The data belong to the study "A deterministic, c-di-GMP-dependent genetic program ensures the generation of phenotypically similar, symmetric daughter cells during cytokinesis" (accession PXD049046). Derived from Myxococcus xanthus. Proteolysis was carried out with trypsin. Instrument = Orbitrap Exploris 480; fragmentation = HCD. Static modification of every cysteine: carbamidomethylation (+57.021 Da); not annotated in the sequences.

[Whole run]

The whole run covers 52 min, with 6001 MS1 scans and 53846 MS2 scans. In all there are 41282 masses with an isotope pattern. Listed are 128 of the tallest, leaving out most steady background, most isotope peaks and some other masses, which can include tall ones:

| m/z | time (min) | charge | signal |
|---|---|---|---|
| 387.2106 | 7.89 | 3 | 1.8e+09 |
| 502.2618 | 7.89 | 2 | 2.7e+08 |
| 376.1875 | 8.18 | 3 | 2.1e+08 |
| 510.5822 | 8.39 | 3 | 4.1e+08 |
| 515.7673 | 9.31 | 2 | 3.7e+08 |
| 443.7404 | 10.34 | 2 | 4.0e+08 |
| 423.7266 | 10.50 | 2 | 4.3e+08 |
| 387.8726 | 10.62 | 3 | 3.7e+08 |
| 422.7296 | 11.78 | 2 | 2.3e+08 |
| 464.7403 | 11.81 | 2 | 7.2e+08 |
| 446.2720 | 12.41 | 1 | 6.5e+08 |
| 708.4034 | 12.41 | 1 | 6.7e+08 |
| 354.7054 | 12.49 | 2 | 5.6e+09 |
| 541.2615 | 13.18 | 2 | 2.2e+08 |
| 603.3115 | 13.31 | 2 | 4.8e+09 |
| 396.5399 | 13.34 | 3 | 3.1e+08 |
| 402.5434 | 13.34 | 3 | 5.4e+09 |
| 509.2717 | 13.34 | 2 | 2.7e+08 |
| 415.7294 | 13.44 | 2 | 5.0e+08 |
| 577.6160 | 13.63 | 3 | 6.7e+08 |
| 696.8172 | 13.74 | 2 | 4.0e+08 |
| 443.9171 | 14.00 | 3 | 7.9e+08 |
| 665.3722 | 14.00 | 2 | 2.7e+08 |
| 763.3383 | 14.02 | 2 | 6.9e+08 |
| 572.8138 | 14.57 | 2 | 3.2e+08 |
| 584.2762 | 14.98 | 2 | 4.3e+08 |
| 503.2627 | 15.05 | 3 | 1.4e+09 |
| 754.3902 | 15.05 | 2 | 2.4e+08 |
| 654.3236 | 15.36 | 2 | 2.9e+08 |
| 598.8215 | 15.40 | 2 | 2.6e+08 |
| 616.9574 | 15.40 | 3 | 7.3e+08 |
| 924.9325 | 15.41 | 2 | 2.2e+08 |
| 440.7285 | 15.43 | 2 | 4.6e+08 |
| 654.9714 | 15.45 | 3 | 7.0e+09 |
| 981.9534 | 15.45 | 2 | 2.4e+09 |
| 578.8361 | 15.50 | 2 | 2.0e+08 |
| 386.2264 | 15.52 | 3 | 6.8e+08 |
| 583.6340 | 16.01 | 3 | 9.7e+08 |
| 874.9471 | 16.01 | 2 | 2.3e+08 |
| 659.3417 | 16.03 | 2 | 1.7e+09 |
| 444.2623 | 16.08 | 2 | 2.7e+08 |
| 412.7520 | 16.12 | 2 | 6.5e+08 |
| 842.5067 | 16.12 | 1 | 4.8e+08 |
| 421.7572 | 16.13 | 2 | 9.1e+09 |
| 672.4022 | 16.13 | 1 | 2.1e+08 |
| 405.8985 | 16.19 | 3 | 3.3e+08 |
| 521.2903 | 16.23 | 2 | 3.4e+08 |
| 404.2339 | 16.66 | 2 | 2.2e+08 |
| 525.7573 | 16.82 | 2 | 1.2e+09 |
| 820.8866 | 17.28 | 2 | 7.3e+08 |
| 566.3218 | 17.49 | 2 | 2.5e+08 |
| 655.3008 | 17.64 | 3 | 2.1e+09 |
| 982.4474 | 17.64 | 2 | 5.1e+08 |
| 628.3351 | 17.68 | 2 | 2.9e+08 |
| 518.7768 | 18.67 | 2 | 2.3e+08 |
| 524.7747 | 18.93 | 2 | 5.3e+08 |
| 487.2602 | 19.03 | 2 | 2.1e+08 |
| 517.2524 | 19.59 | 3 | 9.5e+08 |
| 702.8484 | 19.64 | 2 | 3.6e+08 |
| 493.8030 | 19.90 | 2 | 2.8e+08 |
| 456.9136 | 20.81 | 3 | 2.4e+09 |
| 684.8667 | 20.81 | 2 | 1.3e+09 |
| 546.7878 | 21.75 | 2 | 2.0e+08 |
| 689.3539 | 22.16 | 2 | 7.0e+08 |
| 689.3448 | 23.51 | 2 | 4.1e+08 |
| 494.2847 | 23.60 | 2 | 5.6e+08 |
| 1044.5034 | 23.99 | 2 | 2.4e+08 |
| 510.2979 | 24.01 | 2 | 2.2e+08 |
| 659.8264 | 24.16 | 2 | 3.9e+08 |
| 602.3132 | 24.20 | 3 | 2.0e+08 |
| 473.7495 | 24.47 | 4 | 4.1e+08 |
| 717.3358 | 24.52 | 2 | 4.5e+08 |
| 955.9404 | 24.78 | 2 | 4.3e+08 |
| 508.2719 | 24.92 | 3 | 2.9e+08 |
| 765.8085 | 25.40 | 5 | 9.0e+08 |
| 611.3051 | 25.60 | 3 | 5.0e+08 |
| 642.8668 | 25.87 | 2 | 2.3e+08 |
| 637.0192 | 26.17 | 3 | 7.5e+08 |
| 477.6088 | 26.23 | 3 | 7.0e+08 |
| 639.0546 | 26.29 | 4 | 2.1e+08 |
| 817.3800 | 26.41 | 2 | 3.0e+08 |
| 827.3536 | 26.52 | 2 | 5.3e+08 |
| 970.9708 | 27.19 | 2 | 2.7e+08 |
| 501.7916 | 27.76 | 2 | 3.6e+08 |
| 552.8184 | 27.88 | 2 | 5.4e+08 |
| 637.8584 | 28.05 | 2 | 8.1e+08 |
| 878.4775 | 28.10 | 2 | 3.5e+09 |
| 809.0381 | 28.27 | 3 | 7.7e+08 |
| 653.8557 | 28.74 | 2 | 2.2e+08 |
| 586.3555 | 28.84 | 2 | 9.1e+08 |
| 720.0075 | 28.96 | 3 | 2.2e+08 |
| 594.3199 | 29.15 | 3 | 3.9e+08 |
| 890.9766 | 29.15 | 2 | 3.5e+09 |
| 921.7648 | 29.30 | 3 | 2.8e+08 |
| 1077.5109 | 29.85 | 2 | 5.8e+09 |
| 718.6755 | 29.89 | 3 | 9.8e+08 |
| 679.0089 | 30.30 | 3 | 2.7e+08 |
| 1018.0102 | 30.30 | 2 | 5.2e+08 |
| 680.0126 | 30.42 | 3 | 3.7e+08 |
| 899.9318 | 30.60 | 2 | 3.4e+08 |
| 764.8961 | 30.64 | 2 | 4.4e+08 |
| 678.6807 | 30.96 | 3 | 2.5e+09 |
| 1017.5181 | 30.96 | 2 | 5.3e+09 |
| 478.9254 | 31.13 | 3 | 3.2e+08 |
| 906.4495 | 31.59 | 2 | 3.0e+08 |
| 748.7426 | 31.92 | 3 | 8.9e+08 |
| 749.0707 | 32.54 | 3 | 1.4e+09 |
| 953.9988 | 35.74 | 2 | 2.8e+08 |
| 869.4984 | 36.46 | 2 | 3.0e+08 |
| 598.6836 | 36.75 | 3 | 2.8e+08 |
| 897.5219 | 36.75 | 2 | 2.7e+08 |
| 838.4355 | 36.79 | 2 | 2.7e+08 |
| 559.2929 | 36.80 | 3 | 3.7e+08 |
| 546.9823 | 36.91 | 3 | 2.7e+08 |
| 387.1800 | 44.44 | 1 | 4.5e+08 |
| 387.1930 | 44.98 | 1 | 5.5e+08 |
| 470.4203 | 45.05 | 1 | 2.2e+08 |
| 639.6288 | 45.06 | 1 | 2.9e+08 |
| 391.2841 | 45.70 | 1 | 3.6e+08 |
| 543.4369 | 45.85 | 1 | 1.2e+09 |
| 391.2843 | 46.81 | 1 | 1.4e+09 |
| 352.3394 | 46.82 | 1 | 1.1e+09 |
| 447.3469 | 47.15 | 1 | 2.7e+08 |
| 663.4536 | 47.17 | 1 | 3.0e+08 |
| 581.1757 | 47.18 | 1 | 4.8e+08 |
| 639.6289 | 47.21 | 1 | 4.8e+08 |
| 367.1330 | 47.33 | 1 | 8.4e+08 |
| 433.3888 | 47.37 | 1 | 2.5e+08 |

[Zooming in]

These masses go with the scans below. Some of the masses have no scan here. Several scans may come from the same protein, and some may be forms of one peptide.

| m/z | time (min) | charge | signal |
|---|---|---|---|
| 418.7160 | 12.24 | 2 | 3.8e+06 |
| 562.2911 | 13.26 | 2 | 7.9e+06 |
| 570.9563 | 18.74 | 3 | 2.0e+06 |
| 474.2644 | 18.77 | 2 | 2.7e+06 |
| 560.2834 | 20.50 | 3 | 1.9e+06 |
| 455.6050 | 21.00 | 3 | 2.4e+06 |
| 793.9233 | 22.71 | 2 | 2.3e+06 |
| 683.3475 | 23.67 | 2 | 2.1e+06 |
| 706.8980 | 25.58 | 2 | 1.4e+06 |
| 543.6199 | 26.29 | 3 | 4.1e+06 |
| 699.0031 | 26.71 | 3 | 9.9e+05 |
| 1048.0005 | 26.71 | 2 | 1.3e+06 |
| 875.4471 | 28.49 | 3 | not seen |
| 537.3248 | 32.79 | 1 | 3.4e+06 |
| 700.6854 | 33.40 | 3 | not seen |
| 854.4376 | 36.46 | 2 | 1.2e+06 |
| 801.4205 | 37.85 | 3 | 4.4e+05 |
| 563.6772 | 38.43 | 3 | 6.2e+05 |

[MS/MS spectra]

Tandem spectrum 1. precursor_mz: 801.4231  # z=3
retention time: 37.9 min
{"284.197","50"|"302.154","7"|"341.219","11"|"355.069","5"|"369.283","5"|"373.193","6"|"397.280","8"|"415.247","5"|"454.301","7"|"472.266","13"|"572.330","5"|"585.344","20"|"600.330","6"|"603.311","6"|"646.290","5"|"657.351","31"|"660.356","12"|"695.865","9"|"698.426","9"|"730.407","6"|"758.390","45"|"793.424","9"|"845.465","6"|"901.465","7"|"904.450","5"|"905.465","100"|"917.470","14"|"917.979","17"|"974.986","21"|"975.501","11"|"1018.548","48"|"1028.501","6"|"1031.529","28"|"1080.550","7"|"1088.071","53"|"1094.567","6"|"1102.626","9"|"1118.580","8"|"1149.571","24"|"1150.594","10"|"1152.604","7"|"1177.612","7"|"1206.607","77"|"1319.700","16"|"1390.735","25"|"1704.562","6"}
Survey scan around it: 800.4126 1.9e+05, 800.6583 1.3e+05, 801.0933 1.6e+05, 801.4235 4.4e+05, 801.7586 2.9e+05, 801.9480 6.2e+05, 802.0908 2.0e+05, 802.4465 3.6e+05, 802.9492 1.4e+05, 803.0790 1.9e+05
Suggested sequence: VQILDTELTRDPASFLAELDR (0.90)
Protein: Non-ribosomal peptide synthase (MXAN_4595, Q1D3L0)
Explained peaks: 341.219 b3 | 454.301 b4 | 603.311 y5 | 793.424 y14-18^2+ | 917.470 y16^2+ | 917.979 y16^2+ 13C | 974.986 y17^2+ | 1031.529 y18^2+ | 1088.071 y19^2+ | 1118.580 y10

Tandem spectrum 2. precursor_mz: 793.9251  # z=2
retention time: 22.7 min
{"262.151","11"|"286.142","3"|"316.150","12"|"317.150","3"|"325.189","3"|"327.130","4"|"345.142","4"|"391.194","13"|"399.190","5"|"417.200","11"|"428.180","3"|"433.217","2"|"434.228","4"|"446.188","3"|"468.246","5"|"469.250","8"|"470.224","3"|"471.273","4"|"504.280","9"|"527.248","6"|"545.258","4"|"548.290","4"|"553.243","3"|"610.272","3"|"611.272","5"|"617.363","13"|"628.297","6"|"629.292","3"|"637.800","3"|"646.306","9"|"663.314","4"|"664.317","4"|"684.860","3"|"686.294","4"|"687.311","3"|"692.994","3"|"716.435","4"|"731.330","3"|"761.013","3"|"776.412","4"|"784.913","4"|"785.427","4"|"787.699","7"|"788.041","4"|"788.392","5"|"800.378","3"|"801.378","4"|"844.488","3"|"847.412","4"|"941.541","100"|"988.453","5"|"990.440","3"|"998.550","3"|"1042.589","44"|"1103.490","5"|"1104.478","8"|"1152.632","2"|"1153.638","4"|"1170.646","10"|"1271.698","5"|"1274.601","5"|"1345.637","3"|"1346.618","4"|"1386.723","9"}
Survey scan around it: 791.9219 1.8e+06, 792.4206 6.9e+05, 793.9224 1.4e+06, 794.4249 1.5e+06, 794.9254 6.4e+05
Suggested sequence: SLDTQTPQVLIESR (0.99)
Protein: Type IV pilus secretin PilQ (pilQ, Q1D0B4)
Explained peaks: 262.151 y2 | 316.150 b3 | 325.189 internal PQV | 327.130 internal DTQ-18 | 345.142 internal DTQ | 391.194 y3 | 399.190 b4-18 | 417.200 b4 | 446.188 internal DTQT | 471.273 y8^2+ | 504.280 y4 | 527.248 b5-18 | 545.258 b5 | 617.363 y5 | 628.297 b6-18 | 646.306 b6 | 684.860 y12-18^2+ | 716.435 y6 | 784.913 precursor-18^2+ | 844.488 y7 | 941.541 y8 | 1042.589 y9 | 1152.632 y10-18 | 1170.646 y10 | 1271.698 y11 | 1386.723 y12

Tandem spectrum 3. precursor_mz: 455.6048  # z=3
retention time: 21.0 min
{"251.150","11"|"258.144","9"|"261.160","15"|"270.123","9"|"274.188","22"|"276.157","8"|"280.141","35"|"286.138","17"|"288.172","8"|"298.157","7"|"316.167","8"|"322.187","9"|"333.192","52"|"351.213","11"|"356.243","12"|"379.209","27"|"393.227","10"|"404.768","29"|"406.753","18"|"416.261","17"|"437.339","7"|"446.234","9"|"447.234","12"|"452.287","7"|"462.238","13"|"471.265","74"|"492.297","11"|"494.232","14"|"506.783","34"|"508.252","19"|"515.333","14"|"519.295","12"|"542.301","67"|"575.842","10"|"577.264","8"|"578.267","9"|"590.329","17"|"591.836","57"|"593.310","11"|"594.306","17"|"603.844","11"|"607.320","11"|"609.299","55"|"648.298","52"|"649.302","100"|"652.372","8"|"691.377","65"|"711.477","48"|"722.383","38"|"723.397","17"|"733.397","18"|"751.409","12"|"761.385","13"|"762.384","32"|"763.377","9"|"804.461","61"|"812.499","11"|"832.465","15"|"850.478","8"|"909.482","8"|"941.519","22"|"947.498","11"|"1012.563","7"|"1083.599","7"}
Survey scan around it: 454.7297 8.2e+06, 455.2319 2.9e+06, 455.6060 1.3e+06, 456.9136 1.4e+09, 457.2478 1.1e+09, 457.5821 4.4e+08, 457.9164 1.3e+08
Suggested sequence: TLLKDAAHVAAVR (0.90)
Protein: 2,3,4,5-tetrahydropyridine-2,6-dicarboxylate N-succinyltransferase (BHS09_34000, A0AAE6KVJ8)
Explained peaks: 274.188 y2 | 416.261 y4 | 515.333 y5 | 519.295 y10^2+ | 575.842 y11^2+ | 832.465 b8-18 | 850.478 b8 | 909.482 y9
Probably mixed in: FLADWEK/2 at m/z 454.73, with 261.160 b2 | 276.157 y2 | 462.238 y3 | 577.264 y4 | 648.298 y5 | 761.385 y6

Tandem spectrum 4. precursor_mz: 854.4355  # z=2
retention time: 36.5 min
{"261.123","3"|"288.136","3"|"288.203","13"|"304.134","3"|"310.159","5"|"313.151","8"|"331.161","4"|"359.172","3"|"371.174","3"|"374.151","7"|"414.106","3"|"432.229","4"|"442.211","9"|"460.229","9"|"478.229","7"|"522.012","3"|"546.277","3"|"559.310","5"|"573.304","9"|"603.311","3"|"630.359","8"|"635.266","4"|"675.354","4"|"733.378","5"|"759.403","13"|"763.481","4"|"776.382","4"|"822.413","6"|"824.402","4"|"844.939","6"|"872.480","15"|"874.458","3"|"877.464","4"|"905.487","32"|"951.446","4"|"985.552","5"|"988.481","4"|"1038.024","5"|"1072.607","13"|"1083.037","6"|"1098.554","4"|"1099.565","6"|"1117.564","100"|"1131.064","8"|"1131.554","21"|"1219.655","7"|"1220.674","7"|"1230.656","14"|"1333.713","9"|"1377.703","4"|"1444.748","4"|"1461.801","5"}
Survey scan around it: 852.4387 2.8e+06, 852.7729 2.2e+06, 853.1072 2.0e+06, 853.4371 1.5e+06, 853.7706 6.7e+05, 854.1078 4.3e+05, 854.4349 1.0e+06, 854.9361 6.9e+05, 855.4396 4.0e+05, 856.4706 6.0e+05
Suggested sequence: TAASFLPDPFSALSGAR (0.85); else NMQNFSLLEAVGDLR at M+1 (0.05)
Protein: Non-ribosomal peptide synthase (MXAN_4595, Q1D3L0)
Explained peaks (best match): 313.151 b4-18 | 331.161 b4 | 478.229 b5 | 573.304 b6-18 | 603.311 internal PFSALS | 759.403 y15-18^2+ | 905.487 y9 | 1099.565 y11-18 | 1117.564 y11 | 1230.656 y12 | 1377.703 y13

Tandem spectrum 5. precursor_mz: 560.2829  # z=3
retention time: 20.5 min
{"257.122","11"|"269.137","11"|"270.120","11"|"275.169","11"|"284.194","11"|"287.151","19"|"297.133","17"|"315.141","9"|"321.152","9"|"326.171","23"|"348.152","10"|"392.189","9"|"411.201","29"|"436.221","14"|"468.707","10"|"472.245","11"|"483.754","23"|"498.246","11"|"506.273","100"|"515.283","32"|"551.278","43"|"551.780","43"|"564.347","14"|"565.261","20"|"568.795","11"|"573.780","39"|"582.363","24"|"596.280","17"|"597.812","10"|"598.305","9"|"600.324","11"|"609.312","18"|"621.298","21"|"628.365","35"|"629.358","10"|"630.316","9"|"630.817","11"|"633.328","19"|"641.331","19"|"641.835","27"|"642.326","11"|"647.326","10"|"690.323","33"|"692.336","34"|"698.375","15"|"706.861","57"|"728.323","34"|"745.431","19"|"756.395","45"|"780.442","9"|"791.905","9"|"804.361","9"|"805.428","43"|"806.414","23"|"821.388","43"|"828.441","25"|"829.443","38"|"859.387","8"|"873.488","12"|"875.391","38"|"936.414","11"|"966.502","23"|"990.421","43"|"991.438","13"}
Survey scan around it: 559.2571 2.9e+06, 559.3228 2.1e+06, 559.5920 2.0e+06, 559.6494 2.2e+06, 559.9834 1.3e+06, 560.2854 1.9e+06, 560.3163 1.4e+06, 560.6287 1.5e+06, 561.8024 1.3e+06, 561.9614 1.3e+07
Suggested sequence: AGGAYLPLDPDHPAER (0.70)
Protein: Non-ribosomal peptide synthase (MXAN_4595, Q1D3L0), if the peptide is right
Explained peaks: 257.122 b4 | 411.201 y7^2+ | 468.707 y8^2+ | 472.245 y4 | 565.261 y10-17^2+ | 573.780 y10^2+ | 609.312 y5 | 630.316 b7 | 804.361 y7-17 | 821.388 y7 | 936.414 y8

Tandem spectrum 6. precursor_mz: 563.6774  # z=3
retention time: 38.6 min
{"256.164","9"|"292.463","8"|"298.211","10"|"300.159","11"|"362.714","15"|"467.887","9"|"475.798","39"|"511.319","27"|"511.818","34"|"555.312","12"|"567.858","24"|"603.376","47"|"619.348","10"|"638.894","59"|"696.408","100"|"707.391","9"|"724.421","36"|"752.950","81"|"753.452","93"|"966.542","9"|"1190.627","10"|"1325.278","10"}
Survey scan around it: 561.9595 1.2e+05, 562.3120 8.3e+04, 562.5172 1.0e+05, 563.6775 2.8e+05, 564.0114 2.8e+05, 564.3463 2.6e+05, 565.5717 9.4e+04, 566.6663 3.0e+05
Suggested sequence: ALLDAALALLPAGARPR (0.99)
Protein: Non-ribosomal peptide synthase (MXAN_4595, Q1D3L0)
Explained peaks: 256.164 internal AAL | 298.211 b3 | 362.714 y7^2+ | 475.798 y9^2+ | 511.319 y10^2+ | 511.818 y10^2+ 13C | 555.312 b6 | 567.858 y11^2+ | 603.376 y12^2+ | 638.894 y13^2+ | 696.408 y14^2+ | 707.391 y7-17 | 724.421 y7 | 752.950 y15^2+ | 753.452 y15^2+ 13C

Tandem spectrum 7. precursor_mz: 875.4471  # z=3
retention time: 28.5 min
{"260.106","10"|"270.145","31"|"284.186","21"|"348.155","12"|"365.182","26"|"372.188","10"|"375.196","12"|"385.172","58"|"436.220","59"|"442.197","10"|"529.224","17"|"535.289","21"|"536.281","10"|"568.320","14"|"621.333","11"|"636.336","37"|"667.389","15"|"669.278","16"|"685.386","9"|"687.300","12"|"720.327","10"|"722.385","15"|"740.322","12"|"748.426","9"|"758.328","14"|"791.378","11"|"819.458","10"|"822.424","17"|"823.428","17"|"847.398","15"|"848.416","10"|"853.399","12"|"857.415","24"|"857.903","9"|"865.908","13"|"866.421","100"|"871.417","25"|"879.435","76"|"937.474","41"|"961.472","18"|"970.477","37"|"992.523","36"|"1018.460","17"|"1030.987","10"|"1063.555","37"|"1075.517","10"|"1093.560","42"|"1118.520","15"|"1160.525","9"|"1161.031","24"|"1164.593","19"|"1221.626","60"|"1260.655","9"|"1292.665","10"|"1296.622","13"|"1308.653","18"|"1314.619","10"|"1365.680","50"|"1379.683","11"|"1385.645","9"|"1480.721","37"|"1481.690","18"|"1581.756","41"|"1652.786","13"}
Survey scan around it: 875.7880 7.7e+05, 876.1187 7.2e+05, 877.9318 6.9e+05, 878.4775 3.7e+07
Suggested sequence: ISQGVSIPFSQTSAQGVNTTFVEAR (0.99)
Protein: Type IV pilus secretin PilQ (pilQ, Q1D0B4)
Explained peaks: 372.188 internal SQGV | 375.196 y3 | 621.333 y5 | 685.386 b7 | 722.385 y6 | 823.428 y7 | 848.416 y16^2+ | 937.474 y8 | 961.472 y18-18^2+ | 970.477 y18^2+ | 1093.560 y10 | 1221.626 y11 | 1292.665 y12 | 1379.683 y13 | 1480.721 y14

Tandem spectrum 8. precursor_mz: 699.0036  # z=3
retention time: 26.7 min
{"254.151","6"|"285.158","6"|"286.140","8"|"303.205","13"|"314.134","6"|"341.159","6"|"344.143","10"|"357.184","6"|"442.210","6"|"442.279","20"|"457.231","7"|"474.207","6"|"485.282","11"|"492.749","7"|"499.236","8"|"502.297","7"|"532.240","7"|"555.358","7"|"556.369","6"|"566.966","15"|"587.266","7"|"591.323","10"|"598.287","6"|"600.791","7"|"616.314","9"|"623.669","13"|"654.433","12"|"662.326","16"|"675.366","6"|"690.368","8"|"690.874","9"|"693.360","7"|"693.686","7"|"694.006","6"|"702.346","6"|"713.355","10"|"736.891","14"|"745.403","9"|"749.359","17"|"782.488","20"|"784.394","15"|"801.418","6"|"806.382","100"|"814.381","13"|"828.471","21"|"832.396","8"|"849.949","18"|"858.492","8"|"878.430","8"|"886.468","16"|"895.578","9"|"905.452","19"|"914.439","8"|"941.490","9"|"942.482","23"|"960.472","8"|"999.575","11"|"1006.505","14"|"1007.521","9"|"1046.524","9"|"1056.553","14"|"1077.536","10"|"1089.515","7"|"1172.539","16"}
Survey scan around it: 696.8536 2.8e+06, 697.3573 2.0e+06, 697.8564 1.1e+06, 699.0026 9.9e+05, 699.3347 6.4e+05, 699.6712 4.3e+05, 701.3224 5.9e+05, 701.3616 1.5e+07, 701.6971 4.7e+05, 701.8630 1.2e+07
Suggested sequence: VGAGTMVDTWATVGSCAQVGK (0.99)
Protein: 2,3,4,5-tetrahydropyridine-2,6-dicarboxylate N-succinyltransferase (BHS09_34000, A0AAE6KVJ8)
Explained peaks: 285.158 b4 | 303.205 y3 | 499.236 b6-18 | 502.297 y5 | 616.314 b7 | 662.326 y6 | 749.359 y7 | 806.382 y8 | 814.381 b9-18 | 832.396 b9 | 905.452 y9 | 1006.505 y10 | 1077.536 y11 | 1089.515 b11 | 1172.539 b12-18

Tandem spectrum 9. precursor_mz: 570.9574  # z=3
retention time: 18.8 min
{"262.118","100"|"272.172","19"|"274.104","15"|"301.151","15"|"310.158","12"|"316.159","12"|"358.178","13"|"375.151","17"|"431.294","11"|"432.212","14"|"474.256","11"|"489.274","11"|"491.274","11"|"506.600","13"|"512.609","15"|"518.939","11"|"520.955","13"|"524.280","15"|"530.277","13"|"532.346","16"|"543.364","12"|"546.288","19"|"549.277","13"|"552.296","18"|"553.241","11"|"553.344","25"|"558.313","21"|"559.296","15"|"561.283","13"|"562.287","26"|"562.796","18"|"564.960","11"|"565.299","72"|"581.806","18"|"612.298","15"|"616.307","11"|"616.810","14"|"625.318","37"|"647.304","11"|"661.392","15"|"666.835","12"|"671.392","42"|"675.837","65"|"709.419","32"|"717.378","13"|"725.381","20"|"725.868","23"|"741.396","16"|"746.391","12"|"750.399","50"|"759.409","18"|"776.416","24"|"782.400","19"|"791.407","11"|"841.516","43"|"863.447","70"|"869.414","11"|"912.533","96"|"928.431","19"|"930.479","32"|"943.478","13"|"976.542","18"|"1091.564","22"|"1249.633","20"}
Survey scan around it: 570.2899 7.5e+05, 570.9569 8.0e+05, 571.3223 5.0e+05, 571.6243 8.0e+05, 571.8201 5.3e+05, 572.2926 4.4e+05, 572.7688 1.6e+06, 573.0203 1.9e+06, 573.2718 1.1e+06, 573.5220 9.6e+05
Suggested sequence: FNVTSADLSDETGKVK (0.99)
Protein: CDP-diacylglycerol--serine O-phosphatidyltransferase (BHS09_14025, A0AAE6FZ51)
Explained peaks: 262.118 b2 | 274.104 internal SAD | 375.151 internal TSAD | 431.294 y4 | 532.346 y5 | 546.288 y10^2+ | 549.277 b5 | 564.960 precursor-18^3+ | 581.806 y11^2+ | 616.307 y12-18^2+ | 616.810 y12-17^2+ | 625.318 y12^2+ | 661.392 y6 | 666.835 y13-18^2+ | 675.837 y13^2+ | 725.381 y14^2+ | 776.416 y7 | 782.400 y15^2+ | 863.447 y8 | 976.542 y9 | 1091.564 y10 | 1249.633 y12

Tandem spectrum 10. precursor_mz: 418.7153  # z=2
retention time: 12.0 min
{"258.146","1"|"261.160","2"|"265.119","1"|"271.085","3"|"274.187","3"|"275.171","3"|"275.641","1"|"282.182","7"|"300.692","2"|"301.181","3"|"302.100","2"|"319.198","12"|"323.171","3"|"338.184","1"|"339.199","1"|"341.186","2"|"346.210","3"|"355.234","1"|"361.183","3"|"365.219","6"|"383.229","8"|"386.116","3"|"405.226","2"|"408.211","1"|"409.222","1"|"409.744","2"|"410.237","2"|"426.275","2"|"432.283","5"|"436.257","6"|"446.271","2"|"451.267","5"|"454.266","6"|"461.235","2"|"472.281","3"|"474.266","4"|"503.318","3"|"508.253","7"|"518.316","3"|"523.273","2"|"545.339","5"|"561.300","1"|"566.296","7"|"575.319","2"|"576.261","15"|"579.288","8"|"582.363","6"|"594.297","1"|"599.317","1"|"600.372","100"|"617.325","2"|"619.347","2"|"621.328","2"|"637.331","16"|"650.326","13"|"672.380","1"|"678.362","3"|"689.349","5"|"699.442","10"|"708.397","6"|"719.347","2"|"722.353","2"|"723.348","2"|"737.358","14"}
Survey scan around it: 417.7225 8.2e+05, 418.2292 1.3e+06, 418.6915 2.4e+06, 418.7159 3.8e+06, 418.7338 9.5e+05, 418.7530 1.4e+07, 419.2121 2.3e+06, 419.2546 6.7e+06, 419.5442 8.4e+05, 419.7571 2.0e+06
Suggested sequence: VSAAFADR (0.90)
Protein: 2,3,4,5-tetrahydropyridine-2,6-dicarboxylate N-succinyltransferase (BHS09_34000, A0AAE6KVJ8)
Explained peaks: 258.146 b3 | 361.183 y3 | 508.253 y4 | 579.288 y5 | 650.326 y6 | 719.347 y7-18 | 737.358 y7
Probably mixed in: HVPALTAK/2 at m/z 418.75, with 319.198 y3 | 405.226 b4 | 432.283 y4 | 503.318 y5 | 600.372 y6 | 699.442 y7

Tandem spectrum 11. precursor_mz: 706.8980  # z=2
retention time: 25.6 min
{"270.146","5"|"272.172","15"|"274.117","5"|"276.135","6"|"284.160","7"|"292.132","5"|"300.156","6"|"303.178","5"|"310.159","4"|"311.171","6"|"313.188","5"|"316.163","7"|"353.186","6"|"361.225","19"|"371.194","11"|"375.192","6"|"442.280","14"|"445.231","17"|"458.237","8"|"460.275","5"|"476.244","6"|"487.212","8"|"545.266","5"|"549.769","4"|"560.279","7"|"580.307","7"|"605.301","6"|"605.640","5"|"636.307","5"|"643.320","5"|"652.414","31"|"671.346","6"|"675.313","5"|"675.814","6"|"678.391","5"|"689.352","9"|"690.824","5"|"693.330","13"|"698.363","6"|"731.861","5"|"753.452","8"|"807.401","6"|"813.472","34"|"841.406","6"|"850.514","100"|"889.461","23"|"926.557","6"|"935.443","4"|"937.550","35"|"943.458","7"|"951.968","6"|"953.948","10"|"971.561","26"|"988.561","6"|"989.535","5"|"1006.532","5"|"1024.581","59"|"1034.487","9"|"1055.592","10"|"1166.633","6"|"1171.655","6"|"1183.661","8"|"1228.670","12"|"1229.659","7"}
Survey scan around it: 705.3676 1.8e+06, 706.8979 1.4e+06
Suggested sequence: LAGFSSPTPLPVAR (0.99)
Protein: Non-ribosomal peptide synthase (MXAN_4595, Q1D3L0)
Explained peaks: 274.117 internal GFS-18 | 276.135 internal AGF | 292.132 internal GFS | 442.280 y4 | 458.237 b5-18 | 460.275 y9-18^2+ | 476.244 b5 | 545.266 b6-18 | 652.414 y6 | 753.452 y7 | 850.514 y8 | 937.550 y9 | 1024.581 y10 | 1171.655 y11 | 1228.670 y12

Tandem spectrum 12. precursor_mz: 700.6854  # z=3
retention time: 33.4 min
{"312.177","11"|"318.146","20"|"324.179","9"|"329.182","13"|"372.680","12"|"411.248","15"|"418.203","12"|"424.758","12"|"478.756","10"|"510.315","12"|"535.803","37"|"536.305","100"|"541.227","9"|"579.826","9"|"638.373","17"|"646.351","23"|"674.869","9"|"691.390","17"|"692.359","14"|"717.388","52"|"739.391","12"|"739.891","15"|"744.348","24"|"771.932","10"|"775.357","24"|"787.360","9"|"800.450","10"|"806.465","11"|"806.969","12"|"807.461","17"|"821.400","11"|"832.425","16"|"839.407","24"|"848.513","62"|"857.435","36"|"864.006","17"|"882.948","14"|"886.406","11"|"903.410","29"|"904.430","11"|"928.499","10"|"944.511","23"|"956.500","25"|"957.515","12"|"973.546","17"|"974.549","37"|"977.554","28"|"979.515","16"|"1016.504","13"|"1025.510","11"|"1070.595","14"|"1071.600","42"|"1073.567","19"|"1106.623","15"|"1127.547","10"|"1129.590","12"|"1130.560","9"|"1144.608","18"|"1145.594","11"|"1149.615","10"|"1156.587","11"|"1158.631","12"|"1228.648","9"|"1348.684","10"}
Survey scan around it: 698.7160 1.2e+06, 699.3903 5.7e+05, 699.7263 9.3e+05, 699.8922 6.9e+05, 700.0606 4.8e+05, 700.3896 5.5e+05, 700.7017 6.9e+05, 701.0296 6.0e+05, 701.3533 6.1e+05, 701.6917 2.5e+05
Suggested sequence: TSFTWEELEEPLQVVHR (0.99)
Protein: Non-ribosomal peptide synthase (MXAN_4595, Q1D3L0)
Explained peaks: 312.177 y2 | 318.146 b3-18 | 411.248 y3 | 424.758 y7^2+ | 510.315 y4 | 638.373 y5 | 674.869 y11^2+ | 739.391 y12^2+ | 739.891 y12^2+ 13C | 832.425 y13^2+ | 848.513 y7 | 882.948 y14^2+ | 956.500 y15^2+ | 977.554 y8
Probably mixed in: KAETDAQLVAENIATQLER/3 at m/z 700.70, with 329.182 b3 | 646.351 y5 | 717.388 y6 | 744.348 b7 | 857.435 b8 | 944.511 y8 | 1156.587 b11

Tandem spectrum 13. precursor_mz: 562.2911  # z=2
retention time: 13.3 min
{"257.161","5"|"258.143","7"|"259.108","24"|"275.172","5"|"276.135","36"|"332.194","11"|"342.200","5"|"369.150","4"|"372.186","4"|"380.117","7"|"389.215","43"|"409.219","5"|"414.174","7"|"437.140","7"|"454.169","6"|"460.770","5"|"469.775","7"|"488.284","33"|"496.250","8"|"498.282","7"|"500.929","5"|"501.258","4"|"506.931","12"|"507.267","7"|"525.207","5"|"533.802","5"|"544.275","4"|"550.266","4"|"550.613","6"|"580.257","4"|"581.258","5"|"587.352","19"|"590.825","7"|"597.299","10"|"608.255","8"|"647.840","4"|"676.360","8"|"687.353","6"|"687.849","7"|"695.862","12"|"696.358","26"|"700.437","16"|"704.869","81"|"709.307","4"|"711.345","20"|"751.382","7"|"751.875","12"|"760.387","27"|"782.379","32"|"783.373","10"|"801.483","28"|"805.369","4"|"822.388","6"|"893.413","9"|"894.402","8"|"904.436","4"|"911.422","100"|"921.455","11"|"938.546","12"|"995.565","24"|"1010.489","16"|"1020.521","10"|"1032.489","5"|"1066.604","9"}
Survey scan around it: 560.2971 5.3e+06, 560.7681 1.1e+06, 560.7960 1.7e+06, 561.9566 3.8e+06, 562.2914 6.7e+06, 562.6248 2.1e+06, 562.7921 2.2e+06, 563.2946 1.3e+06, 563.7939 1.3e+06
Suggested sequence: IVEANTSFSR (0.99)
Protein: Type IV pilus secretin PilQ (pilQ, Q1D0B4)
Explained peaks: 342.200 b3 | 409.219 y3 | 496.250 y4 | 597.299 y5 | 711.345 y6 | 782.379 y7 | 893.413 y8-18 | 894.402 y8-17 | 911.422 y8 | 1010.489 y9
Probably mixed in: FQGGNNAGHTLVVGGQK/3 at m/z 561.96, with 275.172 y2 | 276.135 b2 | 332.194 y3 | 389.215 y4 | 488.284 y5 | 587.352 y6 | 700.437 y7 | 801.483 y8 | 938.546 y9 | 995.565 y10 | 1066.604 y11

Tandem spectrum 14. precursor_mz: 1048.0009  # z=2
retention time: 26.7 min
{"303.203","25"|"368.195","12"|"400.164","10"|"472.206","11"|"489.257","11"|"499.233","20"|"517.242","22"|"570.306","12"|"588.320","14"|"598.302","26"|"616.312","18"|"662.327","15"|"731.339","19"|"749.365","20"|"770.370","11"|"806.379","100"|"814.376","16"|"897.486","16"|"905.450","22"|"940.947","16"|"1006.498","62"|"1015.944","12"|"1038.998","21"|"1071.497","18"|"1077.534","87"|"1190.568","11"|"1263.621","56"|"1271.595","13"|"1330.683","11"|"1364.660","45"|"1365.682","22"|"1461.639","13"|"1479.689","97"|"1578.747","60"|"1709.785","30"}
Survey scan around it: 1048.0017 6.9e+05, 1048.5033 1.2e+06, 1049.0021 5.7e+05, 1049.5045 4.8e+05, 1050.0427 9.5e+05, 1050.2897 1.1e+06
Same neutral mass as scan 8, in a different charge state and at about the same time. Recurring here: that scan's b7, y3, y6, y7, y8, y9, y10 and y11.
Suggested sequence: VGAGTMVDTWATVGSCAQVGK (0.99)
Protein: 2,3,4,5-tetrahydropyridine-2,6-dicarboxylate N-succinyltransferase (BHS09_34000, A0AAE6KVJ8)
Explained peaks: 303.203 y3 | 368.195 b5-18 | 499.233 b6-18 | 517.242 b6 | 588.320 a7 | 598.302 b7-18 | 616.312 b7 | 662.327 y6 | 731.339 b8 | 749.365 y7 | 806.379 y8 | 814.376 b9-18 | 905.450 y9 | 1006.498 y10 | 1038.998 precursor-18^2+ | 1071.497 b11-18 | 1077.534 y11 | 1263.621 y12 | 1271.595 b13-18 | 1364.660 y13 | 1479.689 y14 | 1578.747 y15 | 1709.785 y16

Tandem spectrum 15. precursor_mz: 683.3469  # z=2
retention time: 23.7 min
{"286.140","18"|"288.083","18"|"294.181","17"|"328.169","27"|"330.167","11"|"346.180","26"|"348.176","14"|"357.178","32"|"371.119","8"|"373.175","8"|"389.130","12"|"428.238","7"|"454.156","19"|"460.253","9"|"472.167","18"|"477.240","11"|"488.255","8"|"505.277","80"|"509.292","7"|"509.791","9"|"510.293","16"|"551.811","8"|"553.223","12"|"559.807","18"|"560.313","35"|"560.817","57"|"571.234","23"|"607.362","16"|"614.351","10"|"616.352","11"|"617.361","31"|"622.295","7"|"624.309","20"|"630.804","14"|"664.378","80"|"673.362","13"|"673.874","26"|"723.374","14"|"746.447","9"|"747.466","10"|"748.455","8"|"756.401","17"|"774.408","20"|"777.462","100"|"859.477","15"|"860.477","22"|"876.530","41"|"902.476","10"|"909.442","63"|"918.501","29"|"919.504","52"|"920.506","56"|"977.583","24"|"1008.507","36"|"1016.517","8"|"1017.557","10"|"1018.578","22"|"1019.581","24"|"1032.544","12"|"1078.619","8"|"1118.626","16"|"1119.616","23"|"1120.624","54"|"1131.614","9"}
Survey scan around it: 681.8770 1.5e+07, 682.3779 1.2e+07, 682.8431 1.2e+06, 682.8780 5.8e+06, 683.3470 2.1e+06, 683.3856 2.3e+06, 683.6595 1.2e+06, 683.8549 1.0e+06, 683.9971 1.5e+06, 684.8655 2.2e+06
Suggested sequence: DGDTTVIGGIYVR (0.90)
Protein: Type IV pilus secretin PilQ (pilQ, Q1D0B4)
Explained peaks: 288.083 b3 | 371.119 b4-18 | 389.130 b4 | 472.167 b5-18 | 571.234 b6-18 | 607.362 y5 | 664.378 y6 | 777.462 y7 | 876.530 y8 | 977.583 y9 | 1078.619 y10

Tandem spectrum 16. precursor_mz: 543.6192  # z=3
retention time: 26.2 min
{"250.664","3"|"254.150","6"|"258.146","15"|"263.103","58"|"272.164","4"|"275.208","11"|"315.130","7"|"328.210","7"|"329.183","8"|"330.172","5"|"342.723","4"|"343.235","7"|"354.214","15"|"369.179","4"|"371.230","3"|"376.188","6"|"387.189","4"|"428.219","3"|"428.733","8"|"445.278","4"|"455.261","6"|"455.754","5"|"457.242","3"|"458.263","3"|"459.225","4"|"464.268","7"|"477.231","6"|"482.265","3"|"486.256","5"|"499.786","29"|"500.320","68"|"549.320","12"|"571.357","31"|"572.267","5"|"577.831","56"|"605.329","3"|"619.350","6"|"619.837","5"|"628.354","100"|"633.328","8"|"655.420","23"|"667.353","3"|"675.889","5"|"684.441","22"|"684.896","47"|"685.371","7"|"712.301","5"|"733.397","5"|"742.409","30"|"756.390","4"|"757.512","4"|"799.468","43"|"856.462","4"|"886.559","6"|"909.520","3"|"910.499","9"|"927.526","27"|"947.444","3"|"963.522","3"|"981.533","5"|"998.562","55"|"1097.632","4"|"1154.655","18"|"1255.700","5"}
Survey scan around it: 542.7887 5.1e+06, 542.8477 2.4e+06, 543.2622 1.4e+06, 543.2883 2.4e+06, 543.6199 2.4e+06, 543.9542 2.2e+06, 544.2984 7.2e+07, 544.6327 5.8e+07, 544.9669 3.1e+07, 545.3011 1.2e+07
Suggested sequence: none found
Part of the spectrum fits: FDITGVAQDLAPQKK/3 at m/z 544.30, with 263.103 b2 | 275.208 y2 | 376.188 b3 | 477.231 b4 | 500.320 y4 | 571.357 y5 | 633.328 b6 | 684.441 y6 | 799.468 y7 | 927.526 y8 | 947.444 b9 | 998.562 y9 | 1097.632 y10 | 1154.655 y11 | 1255.700 y12

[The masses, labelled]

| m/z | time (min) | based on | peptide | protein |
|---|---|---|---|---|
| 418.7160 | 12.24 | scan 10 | VSAAFADR | 2,3,4,5-tetrahydropyridine-2,6-dicarboxylate N-succinyltransferase (A0AAE6KVJ8) |
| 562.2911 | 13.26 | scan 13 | IVEANTSFSR | pilQ |
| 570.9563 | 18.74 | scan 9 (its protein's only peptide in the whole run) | FNVTSADLSDETGKVK | CDP-diacylglycerol--serine O-phosphatidyltransferase (A0AAE6FZ51) (rests on one peptide) |
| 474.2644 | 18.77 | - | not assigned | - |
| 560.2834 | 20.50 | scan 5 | AGGAYLPLDPDHPAER (uncertain) | Non-ribosomal peptide synthase (Q1D3L0), if the peptide is right |
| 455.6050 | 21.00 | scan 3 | TLLKDAAHVAAVR | 2,3,4,5-tetrahydropyridine-2,6-dicarboxylate N-succinyltransferase (A0AAE6KVJ8) |
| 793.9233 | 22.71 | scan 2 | SLDTQTPQVLIESR | pilQ |
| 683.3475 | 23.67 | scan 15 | DGDTTVIGGIYVR | pilQ |
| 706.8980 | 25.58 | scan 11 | LAGFSSPTPLPVAR | Non-ribosomal peptide synthase (Q1D3L0) |
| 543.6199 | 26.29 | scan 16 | not assigned | - |
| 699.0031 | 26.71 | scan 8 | VGAGTMVDTWATVGSCAQVGK | 2,3,4,5-tetrahydropyridine-2,6-dicarboxylate N-succinyltransferase (A0AAE6KVJ8) |
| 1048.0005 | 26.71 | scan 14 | VGAGTMVDTWATVGSCAQVGK | 2,3,4,5-tetrahydropyridine-2,6-dicarboxylate N-succinyltransferase (A0AAE6KVJ8) |
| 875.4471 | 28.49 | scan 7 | ISQGVSIPFSQTSAQGVNTTFVEAR | pilQ |
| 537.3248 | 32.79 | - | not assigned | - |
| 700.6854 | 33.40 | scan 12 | TSFTWEELEEPLQVVHR | Non-ribosomal peptide synthase (Q1D3L0) |
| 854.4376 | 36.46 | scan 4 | TAASFLPDPFSALSGAR | Non-ribosomal peptide synthase (Q1D3L0) |
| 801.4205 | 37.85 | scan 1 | VQILDTELTRDPASFLAELDR | Non-ribosomal peptide synthase (Q1D3L0) |
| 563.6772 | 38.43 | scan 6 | ALLDAALALLPAGARPR | Non-ribosomal peptide synthase (Q1D3L0) |

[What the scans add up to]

- Scans 1, 4, 6, 11 and 12: 5 peptides of Non-ribosomal peptide synthase (MXAN_4595, Q1D3L0). These scans cover residues 65-81, 203-216, 572-588, 681-701 and 837-853 of its 1095 residues. Scan 5 may belong here too.
- Scans 2, 7, 13 and 15: 4 peptides of Type IV pilus secretin PilQ (pilQ, Q1D0B4). These scans cover residues 631-654, 761-785 and 837-849 of its 901 residues.
- Scans 3, 8, 10 and 14: 3 peptides of 2,3,4,5-tetrahydropyridine-2,6-dicarboxylate N-succinyltransferase (BHS09_34000, A0AAE6KVJ8). These scans cover residues 11-31 and 127-147 of its 274 residues.